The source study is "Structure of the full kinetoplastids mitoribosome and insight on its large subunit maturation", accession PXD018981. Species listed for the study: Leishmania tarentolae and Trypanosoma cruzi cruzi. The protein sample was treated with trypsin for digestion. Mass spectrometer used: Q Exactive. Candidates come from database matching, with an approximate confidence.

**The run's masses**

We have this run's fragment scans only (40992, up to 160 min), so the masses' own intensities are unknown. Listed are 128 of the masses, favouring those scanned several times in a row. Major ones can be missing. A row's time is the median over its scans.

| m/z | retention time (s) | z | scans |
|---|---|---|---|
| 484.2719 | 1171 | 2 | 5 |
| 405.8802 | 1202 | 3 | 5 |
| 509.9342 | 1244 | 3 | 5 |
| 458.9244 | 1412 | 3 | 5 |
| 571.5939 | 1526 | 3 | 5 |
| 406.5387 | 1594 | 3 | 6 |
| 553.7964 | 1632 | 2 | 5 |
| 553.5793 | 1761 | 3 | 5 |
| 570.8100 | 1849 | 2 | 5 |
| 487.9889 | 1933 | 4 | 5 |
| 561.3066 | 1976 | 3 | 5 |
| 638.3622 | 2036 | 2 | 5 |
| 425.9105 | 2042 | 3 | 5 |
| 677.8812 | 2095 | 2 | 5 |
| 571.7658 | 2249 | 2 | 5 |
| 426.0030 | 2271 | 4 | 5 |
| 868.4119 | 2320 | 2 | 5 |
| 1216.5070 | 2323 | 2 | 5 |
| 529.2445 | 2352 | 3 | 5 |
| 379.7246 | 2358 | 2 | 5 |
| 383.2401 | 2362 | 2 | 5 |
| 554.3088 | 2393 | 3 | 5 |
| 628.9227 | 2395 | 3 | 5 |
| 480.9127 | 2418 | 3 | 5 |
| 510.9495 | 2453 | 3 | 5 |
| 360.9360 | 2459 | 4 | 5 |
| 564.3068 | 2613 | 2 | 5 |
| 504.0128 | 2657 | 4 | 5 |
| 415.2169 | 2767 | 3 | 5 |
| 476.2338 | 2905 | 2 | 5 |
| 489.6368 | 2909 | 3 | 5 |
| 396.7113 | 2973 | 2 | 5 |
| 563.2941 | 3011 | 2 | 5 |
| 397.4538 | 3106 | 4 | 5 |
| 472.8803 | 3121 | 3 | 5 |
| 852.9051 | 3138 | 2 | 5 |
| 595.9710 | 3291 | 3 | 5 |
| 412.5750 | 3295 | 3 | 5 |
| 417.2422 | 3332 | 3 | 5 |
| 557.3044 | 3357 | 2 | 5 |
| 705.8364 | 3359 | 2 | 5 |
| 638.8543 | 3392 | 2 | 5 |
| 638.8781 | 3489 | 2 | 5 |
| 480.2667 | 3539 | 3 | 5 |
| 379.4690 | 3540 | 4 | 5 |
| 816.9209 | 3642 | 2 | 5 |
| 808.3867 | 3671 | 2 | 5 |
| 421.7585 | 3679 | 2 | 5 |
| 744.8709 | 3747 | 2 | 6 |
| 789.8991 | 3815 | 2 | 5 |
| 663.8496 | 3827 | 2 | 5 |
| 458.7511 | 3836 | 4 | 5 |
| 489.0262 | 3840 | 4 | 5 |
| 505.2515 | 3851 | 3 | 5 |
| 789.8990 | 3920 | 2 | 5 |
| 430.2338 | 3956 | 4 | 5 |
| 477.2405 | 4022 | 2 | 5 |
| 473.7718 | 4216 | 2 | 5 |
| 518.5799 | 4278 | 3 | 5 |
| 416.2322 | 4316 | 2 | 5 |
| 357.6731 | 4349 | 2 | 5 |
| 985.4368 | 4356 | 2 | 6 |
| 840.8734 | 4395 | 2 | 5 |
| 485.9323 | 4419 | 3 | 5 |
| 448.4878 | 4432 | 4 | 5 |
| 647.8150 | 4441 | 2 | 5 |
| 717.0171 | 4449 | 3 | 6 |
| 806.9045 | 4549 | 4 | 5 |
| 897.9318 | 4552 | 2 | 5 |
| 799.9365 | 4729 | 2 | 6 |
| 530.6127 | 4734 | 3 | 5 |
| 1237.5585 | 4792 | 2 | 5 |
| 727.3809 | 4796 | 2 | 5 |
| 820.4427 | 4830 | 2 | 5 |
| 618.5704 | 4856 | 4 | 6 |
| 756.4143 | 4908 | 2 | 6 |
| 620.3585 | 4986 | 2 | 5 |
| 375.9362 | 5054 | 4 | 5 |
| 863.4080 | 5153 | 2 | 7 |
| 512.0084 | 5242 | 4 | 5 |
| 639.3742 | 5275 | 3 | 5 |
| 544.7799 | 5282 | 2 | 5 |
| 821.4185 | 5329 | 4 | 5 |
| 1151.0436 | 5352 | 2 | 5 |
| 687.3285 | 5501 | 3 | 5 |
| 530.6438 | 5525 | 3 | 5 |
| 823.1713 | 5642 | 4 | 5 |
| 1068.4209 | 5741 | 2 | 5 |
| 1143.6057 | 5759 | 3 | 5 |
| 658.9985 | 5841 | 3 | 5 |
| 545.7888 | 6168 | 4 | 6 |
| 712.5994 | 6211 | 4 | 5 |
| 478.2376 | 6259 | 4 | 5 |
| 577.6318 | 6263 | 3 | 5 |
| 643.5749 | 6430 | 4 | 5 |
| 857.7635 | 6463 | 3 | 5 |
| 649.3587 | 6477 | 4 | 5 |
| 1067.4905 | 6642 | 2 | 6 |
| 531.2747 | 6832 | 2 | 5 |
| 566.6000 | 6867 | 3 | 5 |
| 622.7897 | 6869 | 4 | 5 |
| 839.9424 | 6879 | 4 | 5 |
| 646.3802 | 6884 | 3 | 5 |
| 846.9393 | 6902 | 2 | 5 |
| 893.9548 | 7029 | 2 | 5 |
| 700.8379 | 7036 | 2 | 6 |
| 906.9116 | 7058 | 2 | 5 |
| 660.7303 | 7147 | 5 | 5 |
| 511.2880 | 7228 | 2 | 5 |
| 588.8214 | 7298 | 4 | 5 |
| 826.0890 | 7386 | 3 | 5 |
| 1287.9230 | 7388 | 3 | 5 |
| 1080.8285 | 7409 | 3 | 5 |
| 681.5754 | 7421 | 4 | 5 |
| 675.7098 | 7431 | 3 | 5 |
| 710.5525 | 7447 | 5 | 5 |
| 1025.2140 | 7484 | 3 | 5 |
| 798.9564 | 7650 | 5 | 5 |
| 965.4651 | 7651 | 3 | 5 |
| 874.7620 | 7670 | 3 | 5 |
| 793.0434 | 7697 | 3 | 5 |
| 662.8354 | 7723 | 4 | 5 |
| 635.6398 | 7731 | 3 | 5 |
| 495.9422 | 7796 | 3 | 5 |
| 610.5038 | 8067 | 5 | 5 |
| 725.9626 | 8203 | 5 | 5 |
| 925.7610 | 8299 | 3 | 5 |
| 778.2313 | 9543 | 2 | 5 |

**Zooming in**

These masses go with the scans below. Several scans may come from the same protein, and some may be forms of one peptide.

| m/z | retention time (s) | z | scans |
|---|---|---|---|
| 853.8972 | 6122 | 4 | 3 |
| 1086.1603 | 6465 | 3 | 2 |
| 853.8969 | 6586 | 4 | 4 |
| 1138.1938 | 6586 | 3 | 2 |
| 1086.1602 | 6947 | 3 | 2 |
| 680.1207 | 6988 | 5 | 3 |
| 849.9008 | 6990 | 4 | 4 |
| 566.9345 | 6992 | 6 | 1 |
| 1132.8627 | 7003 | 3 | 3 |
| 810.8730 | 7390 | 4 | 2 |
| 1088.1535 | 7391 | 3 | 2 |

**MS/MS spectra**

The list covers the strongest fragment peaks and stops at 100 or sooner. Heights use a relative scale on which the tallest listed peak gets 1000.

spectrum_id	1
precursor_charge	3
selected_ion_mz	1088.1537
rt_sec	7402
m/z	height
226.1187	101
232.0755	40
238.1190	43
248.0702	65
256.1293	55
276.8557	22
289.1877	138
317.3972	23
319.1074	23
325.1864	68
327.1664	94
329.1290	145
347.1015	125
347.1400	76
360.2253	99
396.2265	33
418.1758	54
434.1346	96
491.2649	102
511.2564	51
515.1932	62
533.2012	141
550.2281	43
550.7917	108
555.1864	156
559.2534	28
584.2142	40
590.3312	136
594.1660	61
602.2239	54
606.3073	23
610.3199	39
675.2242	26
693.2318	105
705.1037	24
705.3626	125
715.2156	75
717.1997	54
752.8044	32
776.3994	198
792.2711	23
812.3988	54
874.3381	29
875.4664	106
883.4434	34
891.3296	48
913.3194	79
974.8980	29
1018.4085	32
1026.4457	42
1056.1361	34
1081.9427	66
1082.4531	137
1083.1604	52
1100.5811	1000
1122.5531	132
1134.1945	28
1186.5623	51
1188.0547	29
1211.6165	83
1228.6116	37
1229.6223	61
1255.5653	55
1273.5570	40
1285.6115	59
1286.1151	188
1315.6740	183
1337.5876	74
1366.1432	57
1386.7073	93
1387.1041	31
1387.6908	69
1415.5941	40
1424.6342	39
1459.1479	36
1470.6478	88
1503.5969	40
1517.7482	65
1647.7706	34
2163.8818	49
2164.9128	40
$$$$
Candidate: VSC[+57.0215]ADC[+57.0215]PTPYSKDIEMASQPQVADVMAAAK and a sodium ion in place of a proton (+21.982 Da), position not fixed by the fragments
How sure: 90%
Lower-ranked matches: nothing close
Source protein: Pyruvate dehydrogenase E1 component subunit beta (LtaPh_2518000, A0A640KP99)
Peak labels:
226.12: int. QP
232.08: int. C[+57.0215]A
248.07: int. SC[+57.0215]
289.19: y3+
319.11: int. SC[+57.0215]A
325.19: int. PQV
329.13: b3-H2O+
347.10: int. C[+57.0215]AD
347.14: b3+
360.23: y4+
396.23: int. PQVA
418.18: b4+
434.13: int. SC[+57.0215]AD
491.26: y5+
515.19: b5-H2O+
533.20: b5+
550.79: y11++
590.33: y6+
606.31: y12-NH3++
610.32: int. PQVADV
675.22: b6-H2O+
693.23: b6+
705.36: y7+
776.40: y8+
875.47: y9+
891.33: b8+
1081.94: b19++
1082.45: b19++ isotope
1100.58: y11+
1186.56: y22++
1211.62: y12-NH3+
1285.61: y24++
1315.67: y13+
1386.71: y14+
1503.60: b13+
1517.75: y15+

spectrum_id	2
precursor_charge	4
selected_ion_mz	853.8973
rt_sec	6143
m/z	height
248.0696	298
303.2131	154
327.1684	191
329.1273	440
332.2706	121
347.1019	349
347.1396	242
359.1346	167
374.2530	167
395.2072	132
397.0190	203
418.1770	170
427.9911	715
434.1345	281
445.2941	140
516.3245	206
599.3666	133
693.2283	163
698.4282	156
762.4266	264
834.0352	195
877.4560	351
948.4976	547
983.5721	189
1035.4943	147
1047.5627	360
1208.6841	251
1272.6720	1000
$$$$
Compared with scan 1, this peptide measures about 150.12 Da heavier. Recurring here: that scan's b3+, b4+ and b6+.
Candidate: VSC[+57.0215]ADC[+57.0215]PTPYSKDIEMASQPQVADVM[+15.9949]AAAKR
How sure: 90%
Lower-ranked matches: nothing close
Source protein: Pyruvate dehydrogenase E1 component subunit beta (LtaPh_2518000, A0A640KP99)
Peak labels:
248.07: int. SC[+57.0215]
303.21: y2+
329.13: b3-H2O+
347.10: int. C[+57.0215]AD
347.14: b3+
374.25: y3+
418.18: b4+
434.13: int. SC[+57.0215]AD
445.29: y4+
516.32: y5+
599.37: y6-CH4SO+
693.23: b6+
698.43: y7-CH4SO+
762.43: y7+
877.46: y8+
948.50: y9+
1047.56: y10+
1272.67: y12+

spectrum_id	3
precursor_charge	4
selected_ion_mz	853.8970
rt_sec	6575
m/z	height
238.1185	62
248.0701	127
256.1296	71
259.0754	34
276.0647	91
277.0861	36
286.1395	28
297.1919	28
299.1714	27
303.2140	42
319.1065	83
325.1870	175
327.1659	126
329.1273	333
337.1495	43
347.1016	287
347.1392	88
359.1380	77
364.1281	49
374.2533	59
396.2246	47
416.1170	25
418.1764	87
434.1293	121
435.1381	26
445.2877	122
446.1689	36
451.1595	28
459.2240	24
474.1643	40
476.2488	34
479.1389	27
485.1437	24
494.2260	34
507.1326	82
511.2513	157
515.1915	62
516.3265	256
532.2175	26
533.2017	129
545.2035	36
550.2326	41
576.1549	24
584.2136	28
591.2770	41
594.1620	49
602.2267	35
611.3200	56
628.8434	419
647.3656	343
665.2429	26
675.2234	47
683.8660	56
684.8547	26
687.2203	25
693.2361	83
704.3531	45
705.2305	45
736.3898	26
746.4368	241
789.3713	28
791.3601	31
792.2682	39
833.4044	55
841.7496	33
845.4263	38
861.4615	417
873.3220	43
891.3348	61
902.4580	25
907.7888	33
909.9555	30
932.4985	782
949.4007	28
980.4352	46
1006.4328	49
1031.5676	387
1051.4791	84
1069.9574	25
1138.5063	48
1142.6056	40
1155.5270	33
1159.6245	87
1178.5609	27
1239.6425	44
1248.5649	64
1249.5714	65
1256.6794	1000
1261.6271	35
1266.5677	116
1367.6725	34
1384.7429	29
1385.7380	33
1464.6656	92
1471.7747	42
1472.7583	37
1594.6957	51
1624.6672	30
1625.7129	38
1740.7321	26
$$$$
The same precursor as scan 2, but 7 min later. A modification may sit on another residue here, which would move the fragments between the two sites. The peaks in common include that scan's b3+, b4+, b6+, y2+, y3+, y4+ and y5+.
Candidate: VSC[+57.0215]ADC[+57.0215]PTPYSKDIEM[+15.9949]ASQPQVADVMAAAKR
How sure: 99%
Lower-ranked matches: nothing close
Source protein: Pyruvate dehydrogenase E1 component subunit beta (LtaPh_2518000, A0A640KP99)
Peak labels:
248.07: int. SC[+57.0215]
259.08: int. EM[+15.9949]-H2O
276.06: int. DC[+57.0215]
277.09: int. EM[+15.9949]
286.14: int. VAD
299.17: int. QVA
303.21: y2+
319.11: int. SC[+57.0215]A
325.19: int. PQV
329.13: b3-H2O+
347.10: int. C[+57.0215]AD
347.14: b3+
359.14: int. C[+57.0215]PT
374.25: y3+
396.22: int. PQVA
418.18: b4+
445.29: y4+
459.22: int. PTPY
474.16: int. DC[+57.0215]PT
476.25: int. PYSK
494.23: int. YSKD
507.13: int. C[+57.0215]ADC[+57.0215]
511.25: int. PQVAD
515.19: b5-H2O+
516.33: y5+
533.20: b5+
591.28: int. PYSKD
628.84: y12++
647.37: y6+
665.24: a6+
675.22: b6-H2O+
683.87: y13-H2O++
693.24: b6+
736.39: y14++
746.44: y7+
845.43: y16++
861.46: y8+
873.32: b8-H2O+
891.33: b8+
909.96: y17++
932.50: y9+
1031.57: y10+
1069.96: b19-H2O++
1142.61: y11-NH3+
1159.62: y11+
1239.64: y12-NH3+
1256.68: y12+
1261.63: y23++
1384.74: y13+
1385.74: y13+ isotope
1471.77: y14+
1594.70: b14+

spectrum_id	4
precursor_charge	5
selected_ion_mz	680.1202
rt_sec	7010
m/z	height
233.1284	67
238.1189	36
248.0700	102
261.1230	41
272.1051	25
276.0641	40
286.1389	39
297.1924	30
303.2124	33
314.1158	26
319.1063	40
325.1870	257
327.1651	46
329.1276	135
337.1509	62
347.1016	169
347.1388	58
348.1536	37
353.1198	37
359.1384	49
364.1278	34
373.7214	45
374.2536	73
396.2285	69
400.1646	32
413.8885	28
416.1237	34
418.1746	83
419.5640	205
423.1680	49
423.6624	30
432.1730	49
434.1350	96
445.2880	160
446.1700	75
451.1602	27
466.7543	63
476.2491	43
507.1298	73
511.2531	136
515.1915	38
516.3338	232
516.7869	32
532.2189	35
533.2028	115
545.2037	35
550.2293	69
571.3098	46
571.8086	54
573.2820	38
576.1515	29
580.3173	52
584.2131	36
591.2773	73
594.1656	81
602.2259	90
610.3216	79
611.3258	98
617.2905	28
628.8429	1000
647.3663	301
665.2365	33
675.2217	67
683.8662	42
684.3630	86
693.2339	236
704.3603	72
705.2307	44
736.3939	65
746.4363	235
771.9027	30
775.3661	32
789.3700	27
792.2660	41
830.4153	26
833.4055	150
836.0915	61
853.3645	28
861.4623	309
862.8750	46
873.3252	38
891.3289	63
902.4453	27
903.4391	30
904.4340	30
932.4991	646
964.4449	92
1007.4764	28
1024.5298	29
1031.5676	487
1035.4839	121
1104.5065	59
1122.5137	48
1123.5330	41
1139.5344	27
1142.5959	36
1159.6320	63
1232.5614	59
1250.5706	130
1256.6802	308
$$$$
Relative to scan 3, this peptide measures about 15.99 Da lighter. Recurring here: scan 3's y7+, y8+, y9+, y10+, y11+, y12+, y12++ and y14++.
Candidate: VSC[+57.0215]ADC[+57.0215]PTPYSKDIEMASQPQVADVMAAAKR
How sure: 99%
Lower-ranked matches: nothing close
Source protein: Pyruvate dehydrogenase E1 component subunit beta (LtaPh_2518000, A0A640KP99)
Peak labels:
233.13: int. PY-CO
248.07: int. SC[+57.0215]
261.12: int. PY
276.06: int. DC[+57.0215]
286.14: int. VAD
303.21: y2+
319.11: int. SC[+57.0215]A
325.19: int. PQV
329.13: b3-H2O+
347.10: int. C[+57.0215]AD
347.14: b3+
348.15: int. PYS
359.14: int. C[+57.0215]PT
373.72: y7++
374.25: y3+
400.16: b4-H2O+
418.17: b4+
419.56: y12+++
434.14: int. SC[+57.0215]AD
445.29: y4+
466.75: y9++
476.25: int. PYSK
507.13: int. C[+57.0215]ADC[+57.0215]
511.25: int. PQVAD
515.19: b5-H2O+
533.20: b5+
571.31: y11-H2O++
571.81: y11-NH3++
580.32: y11++
591.28: int. PYSKD
610.32: int. PQVADV
628.84: y12++
647.37: y6+
665.24: a6+
675.22: b6-H2O+
683.87: y13-H2O++
684.36: y13-NH3++
693.23: b6+
704.36: int. PYSKDI
736.39: y14++
746.44: y7+
771.90: y15++
836.09: y23+++
853.36: b15-H2O++
861.46: y8+
873.33: b8-H2O+
891.33: b8+
932.50: y9+
1031.57: y10+
1142.60: y11-NH3+
1159.63: y11+
1256.68: y12+

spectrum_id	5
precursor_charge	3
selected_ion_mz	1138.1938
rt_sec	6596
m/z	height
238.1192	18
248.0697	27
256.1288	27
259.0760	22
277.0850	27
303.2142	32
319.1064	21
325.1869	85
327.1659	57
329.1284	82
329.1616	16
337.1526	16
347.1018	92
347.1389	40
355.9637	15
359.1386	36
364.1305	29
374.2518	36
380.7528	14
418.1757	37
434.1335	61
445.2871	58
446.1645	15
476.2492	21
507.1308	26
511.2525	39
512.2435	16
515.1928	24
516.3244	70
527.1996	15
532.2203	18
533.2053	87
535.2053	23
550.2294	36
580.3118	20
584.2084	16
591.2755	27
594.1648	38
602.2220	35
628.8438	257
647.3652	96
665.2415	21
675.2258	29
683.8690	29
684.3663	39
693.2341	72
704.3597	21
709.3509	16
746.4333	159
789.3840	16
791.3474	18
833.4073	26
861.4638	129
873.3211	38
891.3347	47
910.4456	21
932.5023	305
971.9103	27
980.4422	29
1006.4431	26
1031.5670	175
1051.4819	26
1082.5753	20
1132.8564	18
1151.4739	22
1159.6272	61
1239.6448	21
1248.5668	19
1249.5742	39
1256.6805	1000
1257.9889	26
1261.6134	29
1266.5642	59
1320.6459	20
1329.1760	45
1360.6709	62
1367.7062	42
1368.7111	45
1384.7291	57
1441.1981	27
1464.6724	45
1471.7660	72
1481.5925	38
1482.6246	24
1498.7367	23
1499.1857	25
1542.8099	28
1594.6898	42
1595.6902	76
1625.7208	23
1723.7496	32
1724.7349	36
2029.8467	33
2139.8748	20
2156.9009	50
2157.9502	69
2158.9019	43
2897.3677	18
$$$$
The same neutral mass as scan 2, at another charge, but 8 min later. A modification may sit on another residue here, which would move the fragments between the two sites. Recurring here: scan 2's b3+, b4+, b6+, y2+, y3+, y4+ and y5+.
Candidate: VSC[+57.0215]ADC[+57.0215]PTPYSKDIEM[+15.9949]ASQPQVADVMAAAKR
How sure: 99%
Lower-ranked matches: nothing close
Source protein: Pyruvate dehydrogenase E1 component subunit beta (LtaPh_2518000, A0A640KP99)
Peak labels:
248.07: int. SC[+57.0215]
259.08: int. EM[+15.9949]-H2O
277.09: int. EM[+15.9949]
303.21: y2+
319.11: int. SC[+57.0215]A
325.19: int. PQV
329.13: b3-H2O+
347.10: int. C[+57.0215]AD
347.14: b3+
359.14: int. C[+57.0215]PT
374.25: y3+
418.18: b4+
434.13: int. SC[+57.0215]AD
445.29: y4+
476.25: int. PYSK
507.13: int. C[+57.0215]ADC[+57.0215]
511.25: int. PQVAD
515.19: b5-H2O+
516.32: y5+
533.21: b5+
580.31: y11++
591.28: int. PYSKD
628.84: y12++
647.37: y6+
665.24: a6+
675.23: b6-H2O+
683.87: y13-H2O++
684.37: y13-NH3++
693.23: b6+
704.36: int. PYSKDI
746.43: y7+
861.46: y8+
873.32: b8-H2O+
891.33: b8+
932.50: y9+
1031.57: y10+
1159.63: y11+
1239.64: y12-NH3+
1256.68: y12+
1261.61: y23++
1360.67: y25++
1367.71: y13-NH3+
1368.71: y13-NH3+ isotope
1384.73: y13+
1471.77: y14+
1481.59: b13+
1542.81: y15+
1594.69: b14+
1595.69: b14+ isotope
1723.75: b15+
2139.87: b19-NH3+
2156.90: b19+

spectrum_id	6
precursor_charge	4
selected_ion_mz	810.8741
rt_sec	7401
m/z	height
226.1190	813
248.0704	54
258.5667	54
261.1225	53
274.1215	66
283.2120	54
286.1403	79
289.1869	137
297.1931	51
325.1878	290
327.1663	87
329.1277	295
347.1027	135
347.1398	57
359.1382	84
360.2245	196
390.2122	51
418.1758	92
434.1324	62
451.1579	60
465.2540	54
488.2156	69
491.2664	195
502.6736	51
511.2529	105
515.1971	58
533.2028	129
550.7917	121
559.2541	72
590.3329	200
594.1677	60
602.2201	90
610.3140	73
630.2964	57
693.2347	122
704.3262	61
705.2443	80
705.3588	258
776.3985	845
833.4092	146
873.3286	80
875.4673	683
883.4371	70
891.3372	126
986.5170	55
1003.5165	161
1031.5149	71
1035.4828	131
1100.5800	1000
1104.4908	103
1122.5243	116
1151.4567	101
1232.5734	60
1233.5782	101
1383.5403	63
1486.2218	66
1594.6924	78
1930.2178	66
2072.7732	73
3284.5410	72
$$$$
Against scan 1, the neutral mass is about 21.97 Da lighter. Shared peaks include scan 1's y4+, y5+, y6+, y7+, y8+, y9+, y11+ and y11++.
Candidate: VSC[+57.0215]ADC[+57.0215]PTPYSKDIEMASQPQVADVMAAAK
How sure: 99%
Lower-ranked matches: nothing close
Source protein: Pyruvate dehydrogenase E1 component subunit beta (LtaPh_2518000, A0A640KP99)
Peak labels:
226.12: int. QP
248.07: int. SC[+57.0215]
261.12: int. PY
274.12: int. MAA
286.14: int. VAD
289.19: y3+
325.19: int. PQV
329.13: b3-H2O+
347.10: int. C[+57.0215]AD
347.14: b3+
359.14: int. C[+57.0215]PT
360.22: y4+
418.18: b4+
434.13: int. SC[+57.0215]AD
491.27: y5+
511.25: int. PQVAD
515.20: b5-H2O+
533.20: b5+
550.79: y11++
590.33: y6+
693.23: b6+
705.36: y7+
776.40: y8+
873.33: b8-H2O+
875.47: y9+
891.34: b8+
1003.52: y10+
1100.58: y11+
1151.46: b10+
1594.69: b14+

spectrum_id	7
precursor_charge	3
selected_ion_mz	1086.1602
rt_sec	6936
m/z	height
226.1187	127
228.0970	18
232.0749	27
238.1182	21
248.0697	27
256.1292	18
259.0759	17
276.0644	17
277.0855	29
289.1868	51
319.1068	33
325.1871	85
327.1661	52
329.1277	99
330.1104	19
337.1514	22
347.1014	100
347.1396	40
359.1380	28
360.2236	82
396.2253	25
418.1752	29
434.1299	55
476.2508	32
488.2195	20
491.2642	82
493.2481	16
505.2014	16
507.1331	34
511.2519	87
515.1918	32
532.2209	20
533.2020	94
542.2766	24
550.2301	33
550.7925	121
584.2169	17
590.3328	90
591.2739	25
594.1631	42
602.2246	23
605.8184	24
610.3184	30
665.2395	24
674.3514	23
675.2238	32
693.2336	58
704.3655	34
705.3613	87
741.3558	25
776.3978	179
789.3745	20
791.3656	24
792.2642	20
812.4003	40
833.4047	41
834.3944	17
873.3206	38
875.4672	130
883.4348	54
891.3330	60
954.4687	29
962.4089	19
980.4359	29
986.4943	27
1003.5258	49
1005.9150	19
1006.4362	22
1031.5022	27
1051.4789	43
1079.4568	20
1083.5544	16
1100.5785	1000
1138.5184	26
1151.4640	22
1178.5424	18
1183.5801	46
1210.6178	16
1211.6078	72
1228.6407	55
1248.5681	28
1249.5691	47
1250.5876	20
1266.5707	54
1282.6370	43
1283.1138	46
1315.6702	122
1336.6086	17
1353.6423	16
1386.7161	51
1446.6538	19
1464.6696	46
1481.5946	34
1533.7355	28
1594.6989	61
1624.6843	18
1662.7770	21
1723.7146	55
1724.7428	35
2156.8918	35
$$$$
Compared with scan 6, this peptide measures about 15.99 Da heavier. The peaks in common include that scan's y5+, y6+, y7+, y8+, y9+, y10+, y11+ and y11++.
Candidate: VSC[+57.0215]ADC[+57.0215]PTPYSKDIEM[+15.9949]ASQPQVADVMAAAK
How sure: 99%
Lower-ranked matches: nothing close
Source protein: Pyruvate dehydrogenase E1 component subunit beta (LtaPh_2518000, A0A640KP99)
Peak labels:
226.12: int. QP
232.07: int. C[+57.0215]A
248.07: int. SC[+57.0215]
259.08: int. EM[+15.9949]-H2O
276.06: int. DC[+57.0215]
277.09: int. EM[+15.9949]
289.19: y3+
319.11: int. SC[+57.0215]A
325.19: int. PQV
329.13: b3-H2O+
347.10: int. C[+57.0215]AD
347.14: b3+
359.14: int. C[+57.0215]PT
360.22: y4+
396.23: int. PQVA
418.18: b4+
476.25: int. PYSK
491.26: y5+
507.13: int. C[+57.0215]ADC[+57.0215]
511.25: int. PQVAD
515.19: b5-H2O+
533.20: b5+
542.28: y11-NH3++
550.79: y11++
590.33: y6+
591.27: int. PYSKD
605.82: y12-H2O++
610.32: int. PQVADV
665.24: a6+
674.35: int. PTPYSK
675.22: b6-H2O+
693.23: b6+
704.37: int. PYSKDI
705.36: y7+
776.40: y8+
873.32: b8-H2O+
875.47: y9+
891.33: b8+
962.41: b17-H2O++
986.49: y10-NH3+
1003.53: y10+
1005.92: b18-H2O++
1083.55: y11-NH3+
1100.58: y11+
1183.58: y22++
1210.62: y12-H2O+
1211.61: y12-NH3+
1228.64: y12+
1315.67: y13+
1353.64: y25-H2O++
1386.72: y14+
1446.65: y27-H2O++
1481.59: b13+
1533.74: y15+
1594.70: b14+
1662.78: y16+
1723.71: b15+
2156.89: b19+

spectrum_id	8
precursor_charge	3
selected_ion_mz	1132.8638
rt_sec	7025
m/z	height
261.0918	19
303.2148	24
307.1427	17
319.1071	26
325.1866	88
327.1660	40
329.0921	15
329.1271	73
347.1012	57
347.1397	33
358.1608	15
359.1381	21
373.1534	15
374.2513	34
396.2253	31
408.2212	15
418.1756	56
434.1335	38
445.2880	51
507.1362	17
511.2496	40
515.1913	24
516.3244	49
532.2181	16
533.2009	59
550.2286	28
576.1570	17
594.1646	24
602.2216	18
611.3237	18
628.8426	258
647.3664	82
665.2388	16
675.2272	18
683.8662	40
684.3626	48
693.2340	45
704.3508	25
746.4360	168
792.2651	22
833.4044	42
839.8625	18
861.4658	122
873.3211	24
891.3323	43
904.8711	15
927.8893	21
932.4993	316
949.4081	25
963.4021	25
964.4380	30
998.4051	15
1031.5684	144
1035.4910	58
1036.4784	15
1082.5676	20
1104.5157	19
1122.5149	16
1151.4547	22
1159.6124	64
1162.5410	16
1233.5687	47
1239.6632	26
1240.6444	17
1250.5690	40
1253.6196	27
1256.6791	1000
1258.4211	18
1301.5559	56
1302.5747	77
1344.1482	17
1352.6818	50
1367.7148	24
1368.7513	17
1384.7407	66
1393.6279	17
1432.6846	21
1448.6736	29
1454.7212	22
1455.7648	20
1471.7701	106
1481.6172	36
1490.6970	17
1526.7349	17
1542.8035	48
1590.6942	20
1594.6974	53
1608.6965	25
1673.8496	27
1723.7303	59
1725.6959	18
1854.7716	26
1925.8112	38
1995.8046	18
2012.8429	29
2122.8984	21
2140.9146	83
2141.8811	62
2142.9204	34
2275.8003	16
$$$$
The same neutral mass as scan 4, at another charge and at about the same time. Recurring here: scan 4's y4+, y6+, y7+, y8+, y9+, y10+, y12+ and y12++.
Candidate: VSC[+57.0215]ADC[+57.0215]PTPYSKDIEMASQPQVADVMAAAKR
How sure: 99%
Lower-ranked matches: nothing close
Source protein: Pyruvate dehydrogenase E1 component subunit beta (LtaPh_2518000, A0A640KP99)
Peak labels:
261.09: int. EM
303.21: y2+
319.11: int. SC[+57.0215]A
325.19: int. PQV
329.13: b3-H2O+
347.10: int. C[+57.0215]AD
347.14: b3+
358.16: int. DIE
359.14: int. C[+57.0215]PT
374.25: y3+
396.23: int. PQVA
418.18: b4+
434.13: int. SC[+57.0215]AD
445.29: y4+
507.14: int. C[+57.0215]ADC[+57.0215]
511.25: int. PQVAD
515.19: b5-H2O+
516.32: y5+
533.20: b5+
628.84: y12++
647.37: y6+
665.24: a6+
675.23: b6-H2O+
683.87: y13-H2O++
684.36: y13-NH3++
693.23: b6+
746.44: y7+
861.47: y8+
873.32: b8-H2O+
891.33: b8+
927.89: b16++
932.50: y9+
963.40: b17++
998.41: b18-NH3++
1031.57: y10+
1151.45: b10+
1239.66: y12-NH3+
1253.62: y23++
1256.68: y12+
1352.68: y25++
1367.71: y13-NH3+
1384.74: y13+
1432.68: y26++
1471.77: y14+
1481.62: b13+
1542.80: y15+
1594.70: b14+
1673.85: y16+
1723.73: b15+
1854.77: b16+
1925.81: b17+
1995.80: b18-NH3+
2012.84: b18+
2122.90: b19-H2O+
2140.91: b19+

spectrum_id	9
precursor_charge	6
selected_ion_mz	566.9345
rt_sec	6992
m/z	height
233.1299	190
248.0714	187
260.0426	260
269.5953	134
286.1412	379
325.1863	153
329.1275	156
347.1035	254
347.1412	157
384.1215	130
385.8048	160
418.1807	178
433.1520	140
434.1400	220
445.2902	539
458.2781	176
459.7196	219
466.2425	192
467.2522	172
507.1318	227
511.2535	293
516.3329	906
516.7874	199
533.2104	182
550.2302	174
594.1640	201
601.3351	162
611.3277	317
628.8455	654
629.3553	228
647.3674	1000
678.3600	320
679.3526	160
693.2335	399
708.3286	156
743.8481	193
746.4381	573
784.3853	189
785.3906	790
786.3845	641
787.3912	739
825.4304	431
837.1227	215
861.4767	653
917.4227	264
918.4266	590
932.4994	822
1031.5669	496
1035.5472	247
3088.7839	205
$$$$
Same neutral mass as scan 4, in a different charge state and at about the same time. The peaks in common include that scan's b6+, y4+, y6+, y7+, y8+, y9+, y10+ and y12++.
Candidate: VSC[+57.0215]ADC[+57.0215]PTPYSKDIEMASQPQVADVMAAAKR
How sure: 90%
Lower-ranked matches: nothing close
Source protein: Pyruvate dehydrogenase E1 component subunit beta (LtaPh_2518000, A0A640KP99)
Peak labels:
248.07: int. SC[+57.0215]
286.14: int. VAD
325.19: int. PQV
329.13: b3-H2O+
347.10: int. C[+57.0215]AD
347.14: b3+
418.18: b4+
445.29: y4+
507.13: int. C[+57.0215]ADC[+57.0215]
511.25: int. PQVAD
516.33: y5+
533.21: b5+
628.85: y12++
647.37: y6+
693.23: b6+
746.44: y7+
861.48: y8+
932.50: y9+
1031.57: y10+

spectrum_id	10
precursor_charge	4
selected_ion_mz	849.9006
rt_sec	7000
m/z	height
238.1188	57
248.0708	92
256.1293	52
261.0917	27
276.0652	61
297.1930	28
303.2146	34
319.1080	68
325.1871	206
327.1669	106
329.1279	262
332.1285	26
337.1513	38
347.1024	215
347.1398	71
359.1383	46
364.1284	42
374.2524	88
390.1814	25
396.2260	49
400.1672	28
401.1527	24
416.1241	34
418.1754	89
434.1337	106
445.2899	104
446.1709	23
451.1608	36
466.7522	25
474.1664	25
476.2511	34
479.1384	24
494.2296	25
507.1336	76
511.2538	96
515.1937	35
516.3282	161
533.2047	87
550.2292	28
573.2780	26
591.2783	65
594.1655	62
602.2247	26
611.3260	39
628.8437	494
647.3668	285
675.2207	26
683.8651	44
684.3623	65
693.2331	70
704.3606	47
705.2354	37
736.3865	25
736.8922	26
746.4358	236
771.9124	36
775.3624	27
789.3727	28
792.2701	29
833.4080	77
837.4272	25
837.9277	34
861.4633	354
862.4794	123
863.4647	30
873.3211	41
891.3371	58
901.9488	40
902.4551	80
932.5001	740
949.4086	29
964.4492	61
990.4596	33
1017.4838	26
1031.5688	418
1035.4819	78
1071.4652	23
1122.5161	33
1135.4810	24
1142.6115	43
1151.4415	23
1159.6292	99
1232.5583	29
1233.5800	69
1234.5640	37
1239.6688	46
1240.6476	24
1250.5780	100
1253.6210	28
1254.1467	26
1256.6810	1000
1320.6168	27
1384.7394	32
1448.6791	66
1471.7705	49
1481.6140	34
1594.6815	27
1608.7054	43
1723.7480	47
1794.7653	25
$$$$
Same neutral mass as scan 8, at another charge and at about the same time. Recurring here: that scan's y8+, y9+, y10+, y12+, y12++, y13+, y14+ and y23++.
Candidate: VSC[+57.0215]ADC[+57.0215]PTPYSKDIEMASQPQVADVMAAAKR
How sure: 99%
Lower-ranked matches: nothing close
Source protein: Pyruvate dehydrogenase E1 component subunit beta (LtaPh_2518000, A0A640KP99)
Peak labels:
248.07: int. SC[+57.0215]
261.09: int. EM
276.07: int. DC[+57.0215]
303.21: y2+
319.11: int. SC[+57.0215]A
325.19: int. PQV
329.13: b3-H2O+
332.13: int. EMA
347.10: int. C[+57.0215]AD
347.14: b3+
359.14: int. C[+57.0215]PT
374.25: y3+
390.18: a4+
396.23: int. PQVA
400.17: b4-H2O+
418.18: b4+
434.13: int. SC[+57.0215]AD
445.29: y4+
466.75: y9++
474.17: int. DC[+57.0215]PT
476.25: int. PYSK
507.13: int. C[+57.0215]ADC[+57.0215]
511.25: int. PQVAD
515.19: b5-H2O+
516.33: y5+
533.20: b5+
591.28: int. PYSKD
628.84: y12++
647.37: y6+
675.22: b6-H2O+
683.87: y13-H2O++
684.36: y13-NH3++
693.23: b6+
704.36: int. PYSKDI
736.39: y14++
736.89: y14++ isotope
746.44: y7+
771.91: y15++
837.43: y16++
837.93: y16++ isotope
861.46: y8+
873.32: b8-H2O+
891.34: b8+
901.95: y17++
902.46: y17++ isotope
932.50: y9+
1017.48: y28+++
1031.57: y10+
1142.61: y11-NH3+
1151.44: b10+
1159.63: y11+
1239.67: y12-NH3+
1253.62: y23++
1256.68: y12+
1384.74: y13+
1471.77: y14+
1481.61: b13+
1594.68: b14+
1723.75: b15+

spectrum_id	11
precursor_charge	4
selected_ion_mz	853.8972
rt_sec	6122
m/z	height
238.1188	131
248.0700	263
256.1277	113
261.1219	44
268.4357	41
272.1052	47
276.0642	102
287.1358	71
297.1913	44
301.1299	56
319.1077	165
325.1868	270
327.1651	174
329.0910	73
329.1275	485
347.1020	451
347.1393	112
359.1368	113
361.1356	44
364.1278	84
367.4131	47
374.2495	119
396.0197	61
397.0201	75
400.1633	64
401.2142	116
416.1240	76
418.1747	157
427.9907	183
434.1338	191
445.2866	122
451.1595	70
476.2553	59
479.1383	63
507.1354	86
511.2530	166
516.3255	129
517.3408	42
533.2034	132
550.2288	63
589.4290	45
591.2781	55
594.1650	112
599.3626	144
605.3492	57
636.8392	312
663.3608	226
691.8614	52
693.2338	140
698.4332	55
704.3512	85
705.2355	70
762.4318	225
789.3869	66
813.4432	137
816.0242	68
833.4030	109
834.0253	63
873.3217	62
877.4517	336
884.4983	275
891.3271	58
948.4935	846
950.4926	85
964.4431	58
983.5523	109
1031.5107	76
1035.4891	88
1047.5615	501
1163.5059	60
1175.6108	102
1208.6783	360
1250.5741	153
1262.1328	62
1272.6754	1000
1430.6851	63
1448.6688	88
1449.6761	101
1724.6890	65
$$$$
The same neutral mass as scan 5, in a different charge state, but 8 min earlier. A modification may sit on another residue here, which would move the fragments between the two sites. The peaks in common include scan 5's b3+, b4+, b5+, b6+, b8+, y3+, y4+ and y5+.
Candidate: VSC[+57.0215]ADC[+57.0215]PTPYSKDIEMASQPQVADVM[+15.9949]AAAKR
How sure: 99%
Lower-ranked matches: nothing close
Source protein: Pyruvate dehydrogenase E1 component subunit beta (LtaPh_2518000, A0A640KP99)
Peak labels:
248.07: int. SC[+57.0215]
261.12: int. PY
276.06: int. DC[+57.0215]
287.14: int. ASQ
319.11: int. SC[+57.0215]A
325.19: int. PQV
329.13: b3-H2O+
347.10: int. C[+57.0215]AD
347.14: b3+
359.14: int. C[+57.0215]PT
374.25: y3+
400.16: b4-H2O+
418.17: b4+
434.13: int. SC[+57.0215]AD
445.29: y4+
507.14: int. C[+57.0215]ADC[+57.0215]
511.25: int. PQVAD
516.33: y5+
533.20: b5+
591.28: int. PYSKD
599.36: y6-CH4SO+
636.84: y12++
663.36: y6+
691.86: y13-H2O++
693.23: b6+
698.43: y7-CH4SO+
762.43: y7+
873.32: b8-H2O+
877.45: y8+
884.50: y9-CH4SO+
891.33: b8+
948.49: y9+
1047.56: y10+
1175.61: y11+
1208.68: y12-CH4SO+
1272.68: y12+

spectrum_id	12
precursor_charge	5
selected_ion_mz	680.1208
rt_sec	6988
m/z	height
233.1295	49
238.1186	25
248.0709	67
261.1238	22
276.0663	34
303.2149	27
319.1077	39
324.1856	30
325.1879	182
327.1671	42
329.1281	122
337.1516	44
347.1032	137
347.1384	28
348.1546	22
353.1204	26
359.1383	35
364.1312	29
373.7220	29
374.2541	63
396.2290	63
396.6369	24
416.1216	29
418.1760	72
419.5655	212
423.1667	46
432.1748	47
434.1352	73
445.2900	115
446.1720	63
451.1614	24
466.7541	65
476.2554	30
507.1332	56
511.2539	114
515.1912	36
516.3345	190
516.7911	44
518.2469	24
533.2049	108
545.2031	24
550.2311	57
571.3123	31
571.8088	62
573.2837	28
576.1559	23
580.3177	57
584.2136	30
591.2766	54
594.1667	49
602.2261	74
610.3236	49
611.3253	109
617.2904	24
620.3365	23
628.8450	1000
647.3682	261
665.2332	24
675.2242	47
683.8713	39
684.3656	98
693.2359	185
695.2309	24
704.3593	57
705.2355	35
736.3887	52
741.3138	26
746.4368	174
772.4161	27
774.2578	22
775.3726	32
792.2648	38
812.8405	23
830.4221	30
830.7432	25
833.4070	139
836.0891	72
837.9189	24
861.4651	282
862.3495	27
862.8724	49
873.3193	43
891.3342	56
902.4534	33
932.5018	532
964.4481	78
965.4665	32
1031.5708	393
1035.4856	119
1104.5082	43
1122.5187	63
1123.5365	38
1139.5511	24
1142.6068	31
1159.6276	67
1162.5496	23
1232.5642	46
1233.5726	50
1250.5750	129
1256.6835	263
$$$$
The same neutral mass as scan 8, at another charge. Recurring here: scan 8's y4+, y6+, y7+, y8+, y9+, y10+, y12+ and y12++.
Candidate: VSC[+57.0215]ADC[+57.0215]PTPYSKDIEMASQPQVADVMAAAKR
How sure: 99%
Lower-ranked matches: nothing close
Source protein: Pyruvate dehydrogenase E1 component subunit beta (LtaPh_2518000, A0A640KP99)
Peak labels:
233.13: int. PY-CO
248.07: int. SC[+57.0215]
261.12: int. PY
276.07: int. DC[+57.0215]
303.21: y2+
319.11: int. SC[+57.0215]A
324.19: y6++
325.19: int. PQV
329.13: b3-H2O+
347.10: int. C[+57.0215]AD
347.14: b3+
348.15: int. PYS
359.14: int. C[+57.0215]PT
373.72: y7++
374.25: y3+
418.18: b4+
419.57: y12+++
434.14: int. SC[+57.0215]AD
445.29: y4+
466.75: y9++
476.26: int. PYSK
507.13: int. C[+57.0215]ADC[+57.0215]
511.25: int. PQVAD
515.19: b5-H2O+
533.20: b5+
571.31: y11-H2O++
571.81: y11-NH3++
580.32: y11++
591.28: int. PYSKD
610.32: int. PQVADV
620.34: y12-NH3++
628.85: y12++
647.37: y6+
675.22: b6-H2O+
683.87: y13-H2O++
684.37: y13-NH3++
693.24: b6+
704.36: int. PYSKDI
736.39: y14++
741.31: b13++
746.44: y7+
836.09: y23+++
861.47: y8+
873.32: b8-H2O+
891.33: b8+
932.50: y9+
1031.57: y10+
1142.61: y11-NH3+
1159.63: y11+
1256.68: y12+

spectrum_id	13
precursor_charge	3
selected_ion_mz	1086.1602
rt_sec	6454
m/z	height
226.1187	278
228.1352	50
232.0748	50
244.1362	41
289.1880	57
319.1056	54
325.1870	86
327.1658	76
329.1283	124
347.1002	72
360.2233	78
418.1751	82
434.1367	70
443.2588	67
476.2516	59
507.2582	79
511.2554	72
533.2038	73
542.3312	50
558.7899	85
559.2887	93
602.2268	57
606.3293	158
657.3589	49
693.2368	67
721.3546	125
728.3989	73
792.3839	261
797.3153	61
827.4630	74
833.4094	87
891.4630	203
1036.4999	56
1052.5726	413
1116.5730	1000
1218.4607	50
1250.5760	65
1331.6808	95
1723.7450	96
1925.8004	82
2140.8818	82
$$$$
The same precursor as scan 7, but 8 min earlier. A modification may sit on another residue here, which would move the fragments between the two sites. Shared peaks include that scan's b4+, b5+, b6+, b15+, y3+ and y4+.
Candidate: VSC[+57.0215]ADC[+57.0215]PTPYSKDIEMASQPQVADVM[+15.9949]AAAK
How sure: 90%
Lower-ranked matches: nothing close
Source protein: Pyruvate dehydrogenase E1 component subunit beta (LtaPh_2518000, A0A640KP99)
Peak labels:
226.12: int. QP
228.14: int. QV
232.07: int. C[+57.0215]A
289.19: y3+
319.11: int. SC[+57.0215]A
325.19: int. PQV
329.13: b3-H2O+
347.10: int. C[+57.0215]AD
360.22: y4+
418.18: b4+
434.14: int. SC[+57.0215]AD
443.26: y5-CH4SO+
476.25: int. PYSK
507.26: y5+
511.26: int. PQVAD
533.20: b5+
542.33: y6-CH4SO+
558.79: y11++
559.29: y11++ isotope
606.33: y6+
657.36: y7-CH4SO+
693.24: b6+
721.35: y7+
728.40: y8-CH4SO+
792.38: y8+
827.46: y9-CH4SO+
891.46: y9+
1052.57: y11-CH4SO+
1116.57: y11+
1331.68: y13+
1723.75: b15+
1925.80: b17+
2140.88: b19+

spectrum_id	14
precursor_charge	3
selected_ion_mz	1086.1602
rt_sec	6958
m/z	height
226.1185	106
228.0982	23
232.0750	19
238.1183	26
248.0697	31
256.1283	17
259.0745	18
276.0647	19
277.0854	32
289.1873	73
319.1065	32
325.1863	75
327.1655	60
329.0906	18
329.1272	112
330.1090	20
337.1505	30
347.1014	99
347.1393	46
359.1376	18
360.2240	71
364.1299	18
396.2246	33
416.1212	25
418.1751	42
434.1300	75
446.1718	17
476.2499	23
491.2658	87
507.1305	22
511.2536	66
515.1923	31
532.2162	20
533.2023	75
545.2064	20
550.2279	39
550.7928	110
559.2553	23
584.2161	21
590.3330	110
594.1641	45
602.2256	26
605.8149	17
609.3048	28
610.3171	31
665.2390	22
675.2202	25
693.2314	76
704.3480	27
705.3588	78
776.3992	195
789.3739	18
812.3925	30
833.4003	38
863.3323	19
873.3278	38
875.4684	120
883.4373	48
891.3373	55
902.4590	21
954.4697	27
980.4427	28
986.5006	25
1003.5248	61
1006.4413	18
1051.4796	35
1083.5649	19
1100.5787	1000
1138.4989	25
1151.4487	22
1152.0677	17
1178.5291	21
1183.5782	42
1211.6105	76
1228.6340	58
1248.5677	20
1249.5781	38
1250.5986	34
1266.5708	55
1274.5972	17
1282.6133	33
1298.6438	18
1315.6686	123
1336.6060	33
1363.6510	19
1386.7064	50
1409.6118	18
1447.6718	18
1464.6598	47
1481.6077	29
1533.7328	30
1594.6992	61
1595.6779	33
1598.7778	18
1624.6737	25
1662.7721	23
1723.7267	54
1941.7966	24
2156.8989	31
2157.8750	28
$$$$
The same precursor as scan 7 and at about the same time. Shared peaks include that scan's y11+, y11++, y12+, y13+, y14+, y15+, y16+ and y22++.
Candidate: VSC[+57.0215]ADC[+57.0215]PTPYSKDIEM[+15.9949]ASQPQVADVMAAAK
How sure: 99%
Lower-ranked matches: nothing close
Source protein: Pyruvate dehydrogenase E1 component subunit beta (LtaPh_2518000, A0A640KP99)
Peak labels:
226.12: int. QP
232.08: int. C[+57.0215]A
248.07: int. SC[+57.0215]
259.07: int. EM[+15.9949]-H2O
276.06: int. DC[+57.0215]
277.09: int. EM[+15.9949]
289.19: y3+
319.11: int. SC[+57.0215]A
325.19: int. PQV
329.13: b3-H2O+
347.10: int. C[+57.0215]AD
347.14: b3+
359.14: int. C[+57.0215]PT
360.22: y4+
396.22: int. PQVA
418.18: b4+
476.25: int. PYSK
491.27: y5+
507.13: int. C[+57.0215]ADC[+57.0215]
511.25: int. PQVAD
515.19: b5-H2O+
533.20: b5+
550.79: y11++
590.33: y6+
605.81: y12-H2O++
610.32: int. PQVADV
665.24: a6+
675.22: b6-H2O+
693.23: b6+
705.36: y7+
776.40: y8+
873.33: b8-H2O+
875.47: y9+
891.34: b8+
986.50: y10-NH3+
1003.52: y10+
1083.56: y11-NH3+
1100.58: y11+
1151.45: b10+
1183.58: y22++
1211.61: y12-NH3+
1228.63: y12+
1282.61: y24++
1298.64: y13-NH3+
1315.67: y13+
1386.71: y14+
1481.61: b13+
1533.73: y15+
1594.70: b14+
1598.78: y16-CH4SO+
1662.77: y16+
1723.73: b15+
1941.80: b17+
2156.90: b19+

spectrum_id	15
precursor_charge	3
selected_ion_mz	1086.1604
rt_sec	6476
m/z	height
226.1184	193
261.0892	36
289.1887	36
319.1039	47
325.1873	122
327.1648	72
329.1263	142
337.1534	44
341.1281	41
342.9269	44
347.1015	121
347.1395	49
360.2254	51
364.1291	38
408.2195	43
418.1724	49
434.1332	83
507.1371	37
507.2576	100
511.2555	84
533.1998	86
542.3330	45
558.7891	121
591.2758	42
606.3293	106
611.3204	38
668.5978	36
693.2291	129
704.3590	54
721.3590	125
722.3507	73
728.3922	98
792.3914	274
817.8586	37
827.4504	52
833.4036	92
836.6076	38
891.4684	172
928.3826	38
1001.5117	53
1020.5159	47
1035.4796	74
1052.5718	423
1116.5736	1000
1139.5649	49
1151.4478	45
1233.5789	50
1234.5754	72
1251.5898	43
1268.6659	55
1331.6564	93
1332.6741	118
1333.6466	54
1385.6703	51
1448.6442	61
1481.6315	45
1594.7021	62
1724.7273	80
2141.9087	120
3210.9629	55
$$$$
Same precursor as scan 7, but 8 min earlier. A modification may sit on another residue here, which would move the fragments between the two sites. Shared peaks include that scan's b3+, b4+, b5+, b6+, b14+, y3+ and y4+.
Candidate: VSC[+57.0215]ADC[+57.0215]PTPYSKDIEMASQPQVADVM[+15.9949]AAAK
How sure: 99%
Lower-ranked matches: nothing close
Source protein: Pyruvate dehydrogenase E1 component subunit beta (LtaPh_2518000, A0A640KP99)
Peak labels:
226.12: int. QP
261.09: int. EM
289.19: y3+
325.19: int. PQV
329.13: b3-H2O+
347.10: int. C[+57.0215]AD
347.14: b3+
360.23: y4+
418.17: b4+
434.13: int. SC[+57.0215]AD
507.14: int. C[+57.0215]ADC[+57.0215]
507.26: y5+
511.26: int. PQVAD
533.20: b5+
542.33: y6-CH4SO+
558.79: y11++
591.28: int. PYSKD
606.33: y6+
693.23: b6+
704.36: int. PYSKDI
721.36: y7+
728.39: y8-CH4SO+
792.39: y8+
891.47: y9+
1001.51: y10-H2O+
1052.57: y11-CH4SO+
1116.57: y11+
1151.45: b10+
1331.66: y13+
1385.67: y14-NH3+
1481.63: b13+
1594.70: b14+

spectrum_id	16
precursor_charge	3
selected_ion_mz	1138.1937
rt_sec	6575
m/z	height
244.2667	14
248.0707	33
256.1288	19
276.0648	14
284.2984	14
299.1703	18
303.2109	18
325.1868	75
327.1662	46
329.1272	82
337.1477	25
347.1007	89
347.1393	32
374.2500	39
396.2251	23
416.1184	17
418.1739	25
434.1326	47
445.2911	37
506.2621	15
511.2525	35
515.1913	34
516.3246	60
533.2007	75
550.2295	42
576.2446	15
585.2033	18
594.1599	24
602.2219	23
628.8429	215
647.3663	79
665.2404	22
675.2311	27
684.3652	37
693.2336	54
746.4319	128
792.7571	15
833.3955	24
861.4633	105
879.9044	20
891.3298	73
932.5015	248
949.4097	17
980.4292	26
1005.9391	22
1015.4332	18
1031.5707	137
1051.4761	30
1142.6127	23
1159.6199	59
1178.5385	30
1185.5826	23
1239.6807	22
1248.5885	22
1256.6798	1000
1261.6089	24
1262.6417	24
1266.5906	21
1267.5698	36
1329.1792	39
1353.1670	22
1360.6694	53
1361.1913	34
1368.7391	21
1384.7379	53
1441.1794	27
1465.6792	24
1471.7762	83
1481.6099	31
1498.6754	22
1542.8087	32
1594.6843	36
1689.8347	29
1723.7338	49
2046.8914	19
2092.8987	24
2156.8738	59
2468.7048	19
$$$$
The same precursor as scan 5 and at about the same time. The peaks in common include scan 5's y11+, y12+, y12++, y13+, y14+, y15+, y23++ and y25++.
Candidate: VSC[+57.0215]ADC[+57.0215]PTPYSKDIEM[+15.9949]ASQPQVADVMAAAKR
How sure: 99%
Lower-ranked matches: nothing close
Source protein: Pyruvate dehydrogenase E1 component subunit beta (LtaPh_2518000, A0A640KP99)
Peak labels:
248.07: int. SC[+57.0215]
276.06: int. DC[+57.0215]
299.17: int. QVA
303.21: y2+
325.19: int. PQV
329.13: b3-H2O+
347.10: int. C[+57.0215]AD
347.14: b3+
374.25: y3+
396.23: int. PQVA
418.17: b4+
434.13: int. SC[+57.0215]AD
445.29: y4+
511.25: int. PQVAD
515.19: b5-H2O+
516.32: y5+
533.20: b5+
628.84: y12++
647.37: y6+
665.24: a6+
675.23: b6-H2O+
684.37: y13-NH3++
693.23: b6+
746.43: y7+
861.46: y8+
891.33: b8+
932.50: y9+
1031.57: y10+
1142.61: y11-NH3+
1159.62: y11+
1256.68: y12+
1261.61: y23++
1267.57: b23-H2O++
1360.67: y25++
1384.74: y13+
1471.78: y14+
1481.61: b13+
1542.81: y15+
1594.68: b14+
1689.83: y16+
1723.73: b15+
2092.90: b19-CH4SO+
2156.87: b19+

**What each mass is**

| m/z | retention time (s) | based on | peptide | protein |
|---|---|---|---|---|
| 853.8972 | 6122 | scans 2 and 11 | VSC[+57.0215]ADC[+57.0215]PTPYSKDIEMASQPQVADVM[+15.9949]AAAKR | Pyruvate dehydrogenase E1 component subunit beta (A0A640KP99) |
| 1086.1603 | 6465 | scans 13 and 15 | VSC[+57.0215]ADC[+57.0215]PTPYSKDIEMASQPQVADVM[+15.9949]AAAK | Pyruvate dehydrogenase E1 component subunit beta (A0A640KP99) |
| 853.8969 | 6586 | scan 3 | VSC[+57.0215]ADC[+57.0215]PTPYSKDIEM[+15.9949]ASQPQVADVMAAAKR | Pyruvate dehydrogenase E1 component subunit beta (A0A640KP99) |
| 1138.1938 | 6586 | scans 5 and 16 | VSC[+57.0215]ADC[+57.0215]PTPYSKDIEM[+15.9949]ASQPQVADVMAAAKR | Pyruvate dehydrogenase E1 component subunit beta (A0A640KP99) |
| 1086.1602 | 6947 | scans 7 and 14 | VSC[+57.0215]ADC[+57.0215]PTPYSKDIEM[+15.9949]ASQPQVADVMAAAK | Pyruvate dehydrogenase E1 component subunit beta (A0A640KP99) |
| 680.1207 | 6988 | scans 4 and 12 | VSC[+57.0215]ADC[+57.0215]PTPYSKDIEMASQPQVADVMAAAKR | Pyruvate dehydrogenase E1 component subunit beta (A0A640KP99) |
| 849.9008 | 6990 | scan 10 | VSC[+57.0215]ADC[+57.0215]PTPYSKDIEMASQPQVADVMAAAKR | Pyruvate dehydrogenase E1 component subunit beta (A0A640KP99) |
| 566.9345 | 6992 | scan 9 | VSC[+57.0215]ADC[+57.0215]PTPYSKDIEMASQPQVADVMAAAKR | Pyruvate dehydrogenase E1 component subunit beta (A0A640KP99) |
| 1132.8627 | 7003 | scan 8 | VSC[+57.0215]ADC[+57.0215]PTPYSKDIEMASQPQVADVMAAAKR | Pyruvate dehydrogenase E1 component subunit beta (A0A640KP99) |
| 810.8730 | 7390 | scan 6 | VSC[+57.0215]ADC[+57.0215]PTPYSKDIEMASQPQVADVMAAAK | Pyruvate dehydrogenase E1 component subunit beta (A0A640KP99) |
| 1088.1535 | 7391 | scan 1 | VSC[+57.0215]ADC[+57.0215]PTPYSKDIEMASQPQVADVMAAAK plus a sodium ion in place of a proton (+21.982 Da), site not determined | Pyruvate dehydrogenase E1 component subunit beta (A0A640KP99) |

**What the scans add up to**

- Scans 1, 2, 3, 4, 5, 6, 7, 8, 9, 10, 11, 12, 13, 14, 15 and 16: 2 peptides of Pyruvate dehydrogenase E1 component subunit beta (LtaPh_2518000, A0A640KP99). These scans cover residues 317-347 of its 350 residues.